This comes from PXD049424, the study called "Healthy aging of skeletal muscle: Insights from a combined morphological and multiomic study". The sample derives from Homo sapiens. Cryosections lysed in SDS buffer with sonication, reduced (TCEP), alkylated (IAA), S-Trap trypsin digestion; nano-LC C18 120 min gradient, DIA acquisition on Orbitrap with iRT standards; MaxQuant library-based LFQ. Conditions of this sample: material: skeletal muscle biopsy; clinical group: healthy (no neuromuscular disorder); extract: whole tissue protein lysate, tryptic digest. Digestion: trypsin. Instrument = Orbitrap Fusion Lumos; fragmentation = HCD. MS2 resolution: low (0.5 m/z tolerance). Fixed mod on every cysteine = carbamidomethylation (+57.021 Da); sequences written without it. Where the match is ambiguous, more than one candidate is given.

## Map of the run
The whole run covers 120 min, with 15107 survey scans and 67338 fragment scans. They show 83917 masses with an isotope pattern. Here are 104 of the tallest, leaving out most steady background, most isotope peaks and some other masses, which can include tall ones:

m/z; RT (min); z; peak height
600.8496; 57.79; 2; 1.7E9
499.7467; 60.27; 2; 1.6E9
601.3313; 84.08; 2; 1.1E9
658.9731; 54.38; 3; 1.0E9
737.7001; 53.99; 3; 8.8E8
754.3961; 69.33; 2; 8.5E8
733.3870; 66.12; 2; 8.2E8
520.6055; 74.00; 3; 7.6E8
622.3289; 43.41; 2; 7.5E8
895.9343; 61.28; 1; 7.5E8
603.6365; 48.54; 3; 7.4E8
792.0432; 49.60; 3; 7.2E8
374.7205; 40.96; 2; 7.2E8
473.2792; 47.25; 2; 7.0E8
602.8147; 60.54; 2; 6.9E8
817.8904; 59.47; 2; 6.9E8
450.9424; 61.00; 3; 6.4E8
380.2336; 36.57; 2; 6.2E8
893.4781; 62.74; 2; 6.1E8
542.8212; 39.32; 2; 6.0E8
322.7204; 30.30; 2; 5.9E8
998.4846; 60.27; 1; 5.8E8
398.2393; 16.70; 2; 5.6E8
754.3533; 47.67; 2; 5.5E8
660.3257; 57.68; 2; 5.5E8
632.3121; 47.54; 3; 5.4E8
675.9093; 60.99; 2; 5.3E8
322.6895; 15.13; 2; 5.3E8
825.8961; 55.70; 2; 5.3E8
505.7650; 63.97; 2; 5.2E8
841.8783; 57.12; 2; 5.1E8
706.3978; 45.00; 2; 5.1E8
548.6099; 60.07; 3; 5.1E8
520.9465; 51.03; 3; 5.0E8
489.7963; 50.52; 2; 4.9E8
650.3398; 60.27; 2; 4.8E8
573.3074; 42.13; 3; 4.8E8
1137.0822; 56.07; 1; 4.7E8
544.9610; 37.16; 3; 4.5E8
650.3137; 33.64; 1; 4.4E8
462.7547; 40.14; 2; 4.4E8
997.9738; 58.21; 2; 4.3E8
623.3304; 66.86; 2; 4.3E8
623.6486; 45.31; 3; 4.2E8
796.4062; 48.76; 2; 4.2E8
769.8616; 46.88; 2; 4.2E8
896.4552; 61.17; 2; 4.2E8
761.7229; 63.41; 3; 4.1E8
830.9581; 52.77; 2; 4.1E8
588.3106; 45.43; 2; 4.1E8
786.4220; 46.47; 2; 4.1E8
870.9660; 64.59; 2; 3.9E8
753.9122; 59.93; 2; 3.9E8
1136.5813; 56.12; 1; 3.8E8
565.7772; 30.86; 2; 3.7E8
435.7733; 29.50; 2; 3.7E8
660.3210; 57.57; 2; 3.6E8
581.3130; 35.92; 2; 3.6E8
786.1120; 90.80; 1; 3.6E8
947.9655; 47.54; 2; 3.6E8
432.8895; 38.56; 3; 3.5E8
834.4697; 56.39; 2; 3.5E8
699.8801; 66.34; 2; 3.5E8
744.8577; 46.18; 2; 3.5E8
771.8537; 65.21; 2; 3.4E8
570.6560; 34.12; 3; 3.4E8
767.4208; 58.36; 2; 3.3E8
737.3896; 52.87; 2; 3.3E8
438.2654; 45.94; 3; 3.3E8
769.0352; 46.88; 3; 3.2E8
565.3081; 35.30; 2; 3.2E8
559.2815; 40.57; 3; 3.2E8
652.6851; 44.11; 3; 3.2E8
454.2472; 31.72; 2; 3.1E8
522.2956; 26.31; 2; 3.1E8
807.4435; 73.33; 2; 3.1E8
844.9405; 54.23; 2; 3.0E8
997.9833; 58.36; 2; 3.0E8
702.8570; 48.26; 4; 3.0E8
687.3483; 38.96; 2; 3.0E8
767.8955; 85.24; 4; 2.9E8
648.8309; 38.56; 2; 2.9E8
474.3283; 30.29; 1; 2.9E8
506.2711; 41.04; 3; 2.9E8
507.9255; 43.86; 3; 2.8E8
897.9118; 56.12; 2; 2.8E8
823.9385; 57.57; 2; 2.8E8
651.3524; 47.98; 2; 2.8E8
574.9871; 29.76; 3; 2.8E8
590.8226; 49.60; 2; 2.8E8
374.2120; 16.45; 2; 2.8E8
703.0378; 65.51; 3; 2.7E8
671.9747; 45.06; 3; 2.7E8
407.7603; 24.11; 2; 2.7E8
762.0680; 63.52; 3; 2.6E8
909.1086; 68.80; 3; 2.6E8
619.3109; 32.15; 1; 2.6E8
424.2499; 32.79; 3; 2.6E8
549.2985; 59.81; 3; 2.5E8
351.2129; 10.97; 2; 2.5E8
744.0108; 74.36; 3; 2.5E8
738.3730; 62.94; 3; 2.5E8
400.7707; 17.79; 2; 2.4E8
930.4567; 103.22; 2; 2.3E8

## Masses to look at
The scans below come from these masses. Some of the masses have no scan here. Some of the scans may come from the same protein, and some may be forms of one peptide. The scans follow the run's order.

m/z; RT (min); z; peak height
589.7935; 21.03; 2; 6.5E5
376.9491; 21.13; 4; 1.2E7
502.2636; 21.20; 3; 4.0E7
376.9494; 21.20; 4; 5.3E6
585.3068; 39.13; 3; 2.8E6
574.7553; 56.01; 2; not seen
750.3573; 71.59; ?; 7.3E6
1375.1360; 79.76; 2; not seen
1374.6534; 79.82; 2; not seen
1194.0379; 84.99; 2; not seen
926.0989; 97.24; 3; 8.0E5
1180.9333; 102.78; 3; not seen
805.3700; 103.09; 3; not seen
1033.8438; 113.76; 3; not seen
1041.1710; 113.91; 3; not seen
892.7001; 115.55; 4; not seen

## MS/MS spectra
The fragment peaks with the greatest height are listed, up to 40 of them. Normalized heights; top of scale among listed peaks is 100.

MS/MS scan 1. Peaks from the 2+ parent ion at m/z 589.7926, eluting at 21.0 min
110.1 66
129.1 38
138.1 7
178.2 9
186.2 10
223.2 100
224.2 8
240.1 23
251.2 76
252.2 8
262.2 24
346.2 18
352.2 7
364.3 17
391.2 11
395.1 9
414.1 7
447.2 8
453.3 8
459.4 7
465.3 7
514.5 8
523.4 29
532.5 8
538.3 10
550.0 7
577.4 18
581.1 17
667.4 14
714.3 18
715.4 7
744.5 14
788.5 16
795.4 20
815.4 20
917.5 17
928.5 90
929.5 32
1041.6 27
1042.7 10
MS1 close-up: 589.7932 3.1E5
Shortlist:
- HIITHGEEKD | 99%
Protein: Myosin regulatory light chain 2, ventricular/cardiac muscle isoform (MYL2, P10916)
Peak identities:
223.2  a_2
928.5  y_8
251.2  b_2
929.5  y_8 isotope
523.4  b_9^2
1041.6  y_9
262.2  y_2
815.4  y_7
577.4  y_5
346.2  b_3-H2O
714.3  y_6
364.3  b_3
917.5  b_8
581.1  parent-H2O^2
788.5  b_7
391.2  y_3
1042.7  y_9 isotope
447.2  b_4-H2O
715.4  y_6 isotope
465.3  b_4
459.4  b_8^2

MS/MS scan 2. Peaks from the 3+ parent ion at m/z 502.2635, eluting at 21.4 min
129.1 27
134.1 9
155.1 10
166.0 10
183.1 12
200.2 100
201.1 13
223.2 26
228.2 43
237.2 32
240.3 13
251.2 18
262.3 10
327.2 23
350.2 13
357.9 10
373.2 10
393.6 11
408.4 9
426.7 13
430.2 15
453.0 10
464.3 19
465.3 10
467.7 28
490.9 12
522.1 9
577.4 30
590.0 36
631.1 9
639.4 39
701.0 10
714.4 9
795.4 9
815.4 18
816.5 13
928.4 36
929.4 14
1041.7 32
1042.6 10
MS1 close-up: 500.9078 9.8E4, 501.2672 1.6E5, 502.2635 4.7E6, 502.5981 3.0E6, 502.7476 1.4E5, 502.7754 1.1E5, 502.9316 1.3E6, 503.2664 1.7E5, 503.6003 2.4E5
Against scan 1, this peptide measures about 326.20 Da heavier. Recurring here: scan 1's y_2, y_6, y_7, y_8 and y_9. Moved by the same mass: scan 1's b_2 to 577.4 (b_5 here).
Shortlist:
- NLVHIITHGEEKD | 99%
Protein: Myosin regulatory light chain 2, ventricular/cardiac muscle isoform (MYL2, P10916)
Peak identities:
200.2  a_2
228.2  b_2
639.4  y_11^2
590.0  y_10^2
928.4  y_8
1041.7  y_9
577.4  b_5
327.2  b_3
464.3  b_4
815.4  y_7
929.4  y_8 isotope
426.7  y_11^3
393.6  y_10^3
262.3  y_2
1042.6  y_9 isotope
373.2  y_3-H2O
357.9  y_6^2
134.1  y_1
714.4  y_6
408.4  y_7^2

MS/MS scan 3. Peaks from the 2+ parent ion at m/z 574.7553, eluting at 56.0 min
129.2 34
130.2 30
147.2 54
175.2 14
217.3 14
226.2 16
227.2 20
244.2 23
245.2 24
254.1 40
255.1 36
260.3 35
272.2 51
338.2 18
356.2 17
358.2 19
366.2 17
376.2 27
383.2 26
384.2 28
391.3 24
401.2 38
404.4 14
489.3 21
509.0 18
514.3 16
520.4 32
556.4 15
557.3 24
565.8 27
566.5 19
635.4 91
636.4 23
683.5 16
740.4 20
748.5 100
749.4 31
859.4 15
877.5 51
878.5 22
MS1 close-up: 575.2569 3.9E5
Shortlist:
- [+27.9949]-NEEIDEMIK | 65%
- another sequence or form | 35%
Protein: Myosin regulatory light chain 2, ventricular/cardiac muscle isoform (MYL2, P10916), if the peptide is right
Peak identities:
748.5  y_6
635.4  y_5
147.2  y_1
272.2  b_2
877.5  y_7
254.1  b_2-H2O
401.2  b_3
260.3  y_2
129.2  y_1-H2O
520.4  y_4
749.4  y_6 isotope
384.2  b_3-NH3
565.8  parent-H2O^2
383.2  b_3-H2O
391.3  y_3
636.4  y_5 isotope
244.2  a_2
878.5  y_7 isotope
740.4  b_6-H2O
514.3  b_4

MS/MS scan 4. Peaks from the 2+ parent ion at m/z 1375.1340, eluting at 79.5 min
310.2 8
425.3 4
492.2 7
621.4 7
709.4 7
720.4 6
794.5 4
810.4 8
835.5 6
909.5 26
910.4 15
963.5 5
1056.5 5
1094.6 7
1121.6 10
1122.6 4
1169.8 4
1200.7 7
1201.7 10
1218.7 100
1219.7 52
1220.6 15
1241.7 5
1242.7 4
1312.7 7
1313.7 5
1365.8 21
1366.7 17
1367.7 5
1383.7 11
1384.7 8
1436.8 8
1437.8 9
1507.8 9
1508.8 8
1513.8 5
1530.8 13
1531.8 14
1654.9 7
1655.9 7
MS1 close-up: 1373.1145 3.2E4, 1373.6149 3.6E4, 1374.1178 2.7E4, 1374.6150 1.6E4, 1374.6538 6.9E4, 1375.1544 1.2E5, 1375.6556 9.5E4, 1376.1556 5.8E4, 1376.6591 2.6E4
Shortlist:
- FSKEEVDQMFAAFPPDVTGNLDYK with an M+1 precursor | 40%
- FSKEEVDQ[+0.9840]MFAAFPPDVTGNLDYK | 10%
- another sequence or form | 50%
Protein: Myosin regulatory light chain 2, ventricular/cardiac muscle isoform (MYL2, P10916), if the peptide is right
Peak identities for the first candidate:
1218.7  y_11
1219.7  y_11 isotope
909.5  y_8
910.4  y_8 isotope
1531.8  b_13 isotope
1530.8  b_13
1383.7  b_12
1201.7  y_11-NH3
1121.6  y_10
1507.8  y_14
1384.7  b_12 isotope
1508.8  y_14 isotope
810.4  y_7
1436.8  y_13
310.2  y_2
1200.7  y_11-H2O
709.4  y_6
621.4  b_5
492.2  b_4
1655.9  y_15 isotope
1094.6  b_9
1654.9  y_15
1312.7  b_11
835.5  b_7
720.4  b_6
1313.7  b_11 isotope
1241.7  b_10
1513.8  b_13-NH3
963.5  b_8
1242.7  b_10 isotope
425.3  y_3
1122.6  y_10 isotope

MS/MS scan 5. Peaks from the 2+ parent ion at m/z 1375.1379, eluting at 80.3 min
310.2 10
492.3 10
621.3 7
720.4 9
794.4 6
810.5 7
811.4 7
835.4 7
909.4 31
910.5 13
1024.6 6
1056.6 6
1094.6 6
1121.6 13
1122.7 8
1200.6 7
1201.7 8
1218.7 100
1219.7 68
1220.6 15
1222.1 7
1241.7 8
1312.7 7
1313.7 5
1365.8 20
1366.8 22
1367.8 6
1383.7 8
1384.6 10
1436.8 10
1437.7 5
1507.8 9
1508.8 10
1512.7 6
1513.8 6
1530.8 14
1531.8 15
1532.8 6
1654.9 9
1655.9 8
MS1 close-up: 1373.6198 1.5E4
Shortlist:
- FSKEEVDQMFAAFPPDVTGNLDYK with an M+1 precursor | 30%
- FSKEEVDQMFAAFPPDVTGN[+0.9840]LDYK | 25%
- FSKEEVDQ[+0.9840]MFAAFPPDVTGNLDYK | 10%
- another sequence or form | 35%
Protein: Myosin regulatory light chain 2, ventricular/cardiac muscle isoform (MYL2, P10916), if the peptide is right
Peak identities for the first candidate:
1218.7  y_11
1219.7  y_11 isotope
909.4  y_8
1531.8  b_13 isotope
1530.8  b_13
910.5  y_8 isotope
1121.6  y_10
1436.8  y_13
492.3  b_4
1508.8  y_14 isotope
310.2  y_2
720.4  b_6
1507.8  y_14
1654.9  y_15
1383.7  b_12
1122.7  y_10 isotope
1655.9  y_15 isotope
1201.7  y_11-NH3
1241.7  b_10
621.3  b_5
810.5  y_7
1200.6  y_11-H2O
835.4  b_7
1312.7  b_11
1024.6  y_9
1512.7  b_13-H2O
1094.6  b_9
1313.7  b_11 isotope
1437.7  y_13 isotope

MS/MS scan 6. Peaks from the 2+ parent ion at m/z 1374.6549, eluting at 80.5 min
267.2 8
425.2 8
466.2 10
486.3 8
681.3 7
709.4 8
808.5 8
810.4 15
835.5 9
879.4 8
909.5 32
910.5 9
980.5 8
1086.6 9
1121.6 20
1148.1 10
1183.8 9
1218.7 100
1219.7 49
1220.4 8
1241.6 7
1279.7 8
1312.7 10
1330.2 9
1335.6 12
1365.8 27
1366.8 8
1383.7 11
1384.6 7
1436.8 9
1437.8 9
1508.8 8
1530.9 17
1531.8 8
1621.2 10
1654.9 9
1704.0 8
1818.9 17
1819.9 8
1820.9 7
Shortlist:
- FSKEEVDQMFAAFPPDVTGNLDYK | 99%
Protein: Myosin regulatory light chain 2, ventricular/cardiac muscle isoform (MYL2, P10916)
Peak identities:
1218.7  y_11
1219.7  y_11 isotope
909.5  y_8
1121.6  y_10
1530.9  b_13
810.4  y_7
1383.7  b_12
1312.7  b_11
1436.8  y_13
1437.8  y_13 isotope
835.5  b_7
910.5  y_8 isotope
1654.9  y_15
1220.4  b_22^2
709.4  y_6
425.2  y_3
1531.8  b_13 isotope
1384.6  b_12 isotope
1241.6  b_10

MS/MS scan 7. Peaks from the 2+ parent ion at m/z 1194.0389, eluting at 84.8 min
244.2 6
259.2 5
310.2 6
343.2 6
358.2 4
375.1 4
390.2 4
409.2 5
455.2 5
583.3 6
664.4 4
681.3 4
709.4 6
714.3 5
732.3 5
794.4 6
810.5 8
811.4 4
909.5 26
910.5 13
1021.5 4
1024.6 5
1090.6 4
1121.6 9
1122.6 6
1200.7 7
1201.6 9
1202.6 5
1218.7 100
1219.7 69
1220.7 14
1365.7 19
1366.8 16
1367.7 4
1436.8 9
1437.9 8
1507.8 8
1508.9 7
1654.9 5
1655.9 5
Shortlist:
- EEVDQMFAAFPPDVTGNLDYK with an M+1 precursor | 80%
- another sequence or form | 20%
Protein: Myosin regulatory light chain 2, ventricular/cardiac muscle isoform (MYL2, P10916), if the peptide is right
Peak identities:
1218.7  y_11
1219.7  y_11 isotope
909.5  y_8
1365.7  y_12
1366.8  y_12 isotope
910.5  y_8 isotope
1201.6  y_11-NH3
1121.6  y_10
1436.8  y_13
1507.8  y_14
1437.9  y_13 isotope
810.5  y_7
1508.9  y_14 isotope
1200.7  y_11-H2O
310.2  y_2
583.3  b_5-H2O
709.4  y_6
1122.6  y_10 isotope
714.3  b_6-H2O
259.2  b_2
1024.6  y_9
1655.9  y_15 isotope
455.2  b_4-H2O
1654.9  y_15
1202.6  y_11-NH3 isotope
732.3  b_6
1021.5  b_9
358.2  b_3
811.4  y_7 isotope

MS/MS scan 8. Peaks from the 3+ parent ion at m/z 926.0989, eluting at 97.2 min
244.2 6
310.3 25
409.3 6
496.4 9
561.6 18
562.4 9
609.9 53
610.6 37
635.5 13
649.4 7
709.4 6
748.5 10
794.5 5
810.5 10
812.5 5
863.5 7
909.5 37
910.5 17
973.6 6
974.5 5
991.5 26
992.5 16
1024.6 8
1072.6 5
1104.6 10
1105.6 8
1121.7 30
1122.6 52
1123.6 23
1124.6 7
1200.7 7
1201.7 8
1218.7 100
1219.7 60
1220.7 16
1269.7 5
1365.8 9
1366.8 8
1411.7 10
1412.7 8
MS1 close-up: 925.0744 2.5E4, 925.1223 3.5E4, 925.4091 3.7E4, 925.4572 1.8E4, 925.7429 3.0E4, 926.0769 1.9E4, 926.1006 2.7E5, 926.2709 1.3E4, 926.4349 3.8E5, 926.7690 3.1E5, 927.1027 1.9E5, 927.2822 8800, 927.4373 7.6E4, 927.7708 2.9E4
Compared with scan 6, the neutral mass is about 27.98 Da heavier. The peaks in common include that scan's y_6, y_7, y_8, y_10 and y_11. Shifted by that mass: that scan's b_7 to 863.5, b_10 to 1269.7, b_12 to 1411.7.
Shortlist:
- [+27.9949]-FSKEEVDQMFAAFPPDVTGNLDYK | 65%
- FS[+27.9949]KEEVDQMFAAFPPDVTGNLDYK | 10%
- another sequence or form | 25%
Protein: Myosin regulatory light chain 2, ventricular/cardiac muscle isoform (MYL2, P10916), if the peptide is right
Peak identities for the first candidate:
1218.7  y_11
1219.7  y_11 isotope
609.9  y_11^2
1122.6  b_9
909.5  y_8
1121.7  y_10
991.5  b_8
310.3  y_2
1123.6  b_9 isotope
561.6  y_10^2 or b_9^2
910.5  y_8 isotope
992.5  b_8 isotope
635.5  b_10^2
1411.7  b_12
810.5  y_7
748.5  b_6
1104.6  y_10-NH3 or b_9-H2O
1365.8  y_12
496.4  b_8^2
1412.7  b_12 isotope
1201.7  y_11-NH3
1024.6  y_9
1366.8  y_12 isotope
863.5  b_7
649.4  b_5
1200.7  y_11-H2O
973.6  b_8-H2O
709.4  y_6
1269.7  b_10

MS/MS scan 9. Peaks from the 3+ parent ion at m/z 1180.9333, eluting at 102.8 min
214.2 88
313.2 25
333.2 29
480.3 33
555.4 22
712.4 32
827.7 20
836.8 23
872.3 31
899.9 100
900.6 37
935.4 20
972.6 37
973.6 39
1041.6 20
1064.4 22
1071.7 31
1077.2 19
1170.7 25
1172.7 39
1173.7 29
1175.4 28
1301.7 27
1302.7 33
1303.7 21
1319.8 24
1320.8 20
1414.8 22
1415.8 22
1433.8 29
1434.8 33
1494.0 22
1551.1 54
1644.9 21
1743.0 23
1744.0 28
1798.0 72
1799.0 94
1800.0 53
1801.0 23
Shortlist:
- VNVKNEEIDEMIKEAPGPIN[+0.9840]FTVFLTMFGEK | 45%
- VNVKNEEIDEMIKEAPGPINFTVFLTMFGEK with an M+1 precursor | 35%
- another sequence or form | 20%
Protein: Myosin regulatory light chain 2, ventricular/cardiac muscle isoform (MYL2, P10916), if the peptide is right
Peak identities for the first candidate:
899.9  y_16^2
1799.0  y_16
214.2  b_2
1551.1  y_27^2
1800.0  y_16 isotope
1172.7  y_10
972.6  y_8
1302.7  y_11-NH3
480.3  y_4
1434.8  y_12
712.4  y_6
872.3  b_15^2
1071.7  y_9
1173.7  y_10 isotope
333.2  y_3
1744.0  b_15 isotope
1301.7  b_11
313.2  b_3
1170.7  b_10
1319.8  y_11
836.8  b_14^2
1743.0  b_15
1064.4  y_19^2
1414.8  b_12
1494.0  y_26^2
1415.8  b_12 isotope
555.4  b_5
1303.7  y_11-NH3 isotope
1644.9  y_14
827.7  b_14-H2O^2
1320.8  y_11 isotope
1041.6  b_9
935.4  y_17^2
1077.2  y_28^3

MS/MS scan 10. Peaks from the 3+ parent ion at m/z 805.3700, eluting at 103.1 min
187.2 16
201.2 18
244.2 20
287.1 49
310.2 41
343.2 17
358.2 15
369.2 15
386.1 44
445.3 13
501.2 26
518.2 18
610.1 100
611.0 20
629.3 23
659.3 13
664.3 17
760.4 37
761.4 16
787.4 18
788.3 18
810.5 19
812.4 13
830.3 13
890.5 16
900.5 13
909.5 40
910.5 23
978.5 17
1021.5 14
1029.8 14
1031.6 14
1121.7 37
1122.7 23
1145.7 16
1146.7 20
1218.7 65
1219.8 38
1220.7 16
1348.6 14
Relative to scan 6, the neutral mass is about 334.21 Da lighter. The peaks in common include scan 6's y_7, y_8, y_10 and y_11. Moved by the same mass: that scan's b_7 to 501.2 (b_4 here), b_11 to 978.5 (b_8 here).
Shortlist:
- [+27.9949]-EEVDQMFAAFPPDVTGNLDYK | 90%
Protein: Myosin regulatory light chain 2, ventricular/cardiac muscle isoform (MYL2, P10916)
Peak identities:
610.1  y_11^2
1218.7  y_11
287.1  b_2
386.1  b_3
310.2  y_2
909.5  y_8
1219.8  y_11 isotope
1121.7  y_10
760.4  b_6
501.2  b_4
629.3  b_5
910.5  y_8 isotope
1122.7  y_10 isotope
810.5  y_7
978.5  b_8
761.4  b_6 isotope
890.5  b_7-NH3
358.2  a_3
1031.6  b_9-H2O
1021.5  a_9

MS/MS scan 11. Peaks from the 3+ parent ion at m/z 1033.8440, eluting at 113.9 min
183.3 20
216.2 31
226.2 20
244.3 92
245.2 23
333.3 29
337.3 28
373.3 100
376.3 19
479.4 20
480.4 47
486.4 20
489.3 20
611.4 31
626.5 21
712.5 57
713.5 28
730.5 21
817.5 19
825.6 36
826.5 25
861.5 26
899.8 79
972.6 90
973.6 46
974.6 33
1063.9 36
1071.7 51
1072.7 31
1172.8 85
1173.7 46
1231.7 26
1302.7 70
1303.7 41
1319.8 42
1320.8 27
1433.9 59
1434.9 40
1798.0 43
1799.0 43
Shortlist:
- NEEIDEMIKEAPGPINFTVFLTMFGEK | 99%
Protein: Myosin regulatory light chain 2, ventricular/cardiac muscle isoform (MYL2, P10916)
Peak identities:
373.3  b_3
244.3  b_2
972.6  y_8
1172.8  y_10
899.8  y_16^2
1302.7  b_11
1433.9  y_12
712.5  y_6
1071.7  y_9
480.4  y_4
973.6  y_8 isotope
1173.7  y_10 isotope
1798.0  y_16
1799.0  y_16 isotope
1319.8  y_11
1303.7  b_11 isotope
1434.9  y_12 isotope
825.6  y_7
1063.9  y_19^2
216.2  a_2
1072.7  y_9 isotope
611.4  y_5
333.3  y_3
713.5  y_6 isotope
1320.8  y_11 isotope
1231.7  b_10
861.5  b_7
826.5  y_7 isotope
730.5  b_6
226.2  b_2-H2O
486.4  b_4

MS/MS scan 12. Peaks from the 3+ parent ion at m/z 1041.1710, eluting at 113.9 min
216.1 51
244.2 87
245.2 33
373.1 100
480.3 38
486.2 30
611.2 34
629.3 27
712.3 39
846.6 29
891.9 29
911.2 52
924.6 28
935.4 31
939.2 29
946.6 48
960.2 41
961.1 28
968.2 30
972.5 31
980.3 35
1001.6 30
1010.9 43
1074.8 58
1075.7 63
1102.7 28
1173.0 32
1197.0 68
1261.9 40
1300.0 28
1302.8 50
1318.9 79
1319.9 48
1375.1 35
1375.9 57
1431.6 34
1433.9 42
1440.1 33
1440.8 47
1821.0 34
Relative to scan 11, the neutral mass is about 21.98 Da heavier. The peaks in common include that scan's b_2, b_3, b_4, y_4, y_5, y_6, y_8 and y_12. Shifted by that mass, divided by the ion's charge: scan 11's y_19^2 to 1074.8.
Shortlist:
- NEEIDEMIKEAPGPINFTVFLTMFGEK and a sodium ion in place of a proton (+21.982 Da), position not fixed by the fragments | 90%
Protein: Myosin regulatory light chain 2, ventricular/cardiac muscle isoform (MYL2, P10916)
Peak identities:
373.1  b_3
244.2  b_2
1318.9  y_23^2
1197.0  y_21^2
1075.7  b_19^2
1074.8  y_19^2
216.1  a_2
1010.9  y_18^2
1433.9  y_12
960.2  y_25^3
712.3  y_6
480.3  y_4
1375.1  y_24^2
611.2  y_5
1440.1  y_25^2
935.4  y_17^2
972.5  y_8
1001.6  y_18-H2O^2
486.2  b_4
1102.7  b_9

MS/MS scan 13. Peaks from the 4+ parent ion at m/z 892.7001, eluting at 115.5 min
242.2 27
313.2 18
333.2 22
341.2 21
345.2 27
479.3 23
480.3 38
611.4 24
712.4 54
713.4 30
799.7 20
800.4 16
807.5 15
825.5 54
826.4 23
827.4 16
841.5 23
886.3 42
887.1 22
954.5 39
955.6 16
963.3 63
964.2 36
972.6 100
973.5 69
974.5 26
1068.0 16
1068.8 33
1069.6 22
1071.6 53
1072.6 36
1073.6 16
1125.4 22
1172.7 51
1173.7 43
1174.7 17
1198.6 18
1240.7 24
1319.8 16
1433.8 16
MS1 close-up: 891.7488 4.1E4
Against scan 11, this peptide measures about 468.26 Da heavier. The peaks in common include that scan's y_4, y_5, y_7, y_8, y_9, y_10, y_11 and y_12. Shifted by that mass: that scan's b_3 to 841.5 (b_7 here), b_4 to 954.5 (b_8 here).
Shortlist:
- [+27.9949]-VNVKNEEIDEMIKEAPGPINFTVFLTMFGEK | 70%
- another sequence or form | 30%
Protein: Myosin regulatory light chain 2, ventricular/cardiac muscle isoform (MYL2, P10916), if the peptide is right
Peak identities:
972.6  y_8
973.5  y_8 isotope
963.3  b_17^2
825.5  y_7
712.4  y_6 or b_6
1071.6  y_9
1172.7  y_10
1173.7  y_10 isotope
886.3  b_15^2
954.5  b_8
480.3  y_4
1072.6  y_9 isotope
242.2  b_2
611.4  y_5
841.5  b_7
826.4  y_7 isotope
1125.4  b_20^2
333.2  y_3
341.2  b_3
799.7  b_21^3
313.2  a_3
1198.6  b_10 or b_21^2
1433.8  y_12
955.6  b_8 isotope
1068.0  b_19^2
1319.8  y_11
807.5  y_7-H2O

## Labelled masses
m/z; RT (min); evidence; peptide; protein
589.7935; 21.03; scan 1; HIITHGEEKD; MYL2
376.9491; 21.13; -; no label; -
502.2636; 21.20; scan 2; NLVHIITHGEEKD; MYL2
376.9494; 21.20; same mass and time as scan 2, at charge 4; NLVHIITHGEEKD; MYL2
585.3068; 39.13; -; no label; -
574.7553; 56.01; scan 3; [+27.9949]-NEEIDEMIK (uncertain); MYL2, if the peptide is right
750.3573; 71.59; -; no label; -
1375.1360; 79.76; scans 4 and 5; FSKEEVDQMFAAFPPDVTGNLDYK with an M+1 precursor (only a guess); MYL2, if the peptide is right
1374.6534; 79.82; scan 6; FSKEEVDQMFAAFPPDVTGNLDYK; MYL2
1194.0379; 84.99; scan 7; EEVDQMFAAFPPDVTGNLDYK with an M+1 precursor (uncertain); MYL2, if the peptide is right
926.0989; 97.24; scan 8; [+27.9949]-FSKEEVDQMFAAFPPDVTGNLDYK (uncertain); MYL2, if the peptide is right
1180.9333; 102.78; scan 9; VNVKNEEIDEMIKEAPGPIN[+0.9840]FTVFLTMFGEK (only a guess); MYL2, if the peptide is right
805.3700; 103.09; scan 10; [+27.9949]-EEVDQMFAAFPPDVTGNLDYK; MYL2
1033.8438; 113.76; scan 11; NEEIDEMIKEAPGPINFTVFLTMFGEK; MYL2
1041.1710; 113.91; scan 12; NEEIDEMIKEAPGPINFTVFLTMFGEK and a sodium ion in place of a proton (+21.982 Da), position not fixed by the fragments; MYL2
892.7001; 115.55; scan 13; [+27.9949]-VNVKNEEIDEMIKEAPGPINFTVFLTMFGEK (uncertain); MYL2, if the peptide is right

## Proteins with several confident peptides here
- Scans 1, 2, 6, 10, 11 and 12: 5 peptides of Myosin regulatory light chain 2, ventricular/cardiac muscle isoform (MYL2, P10916). These scans cover residues 63-89 and 130-166 of its 166 residues. Scans 3, 4, 5, 7, 8, 9 and 13 may belong here too.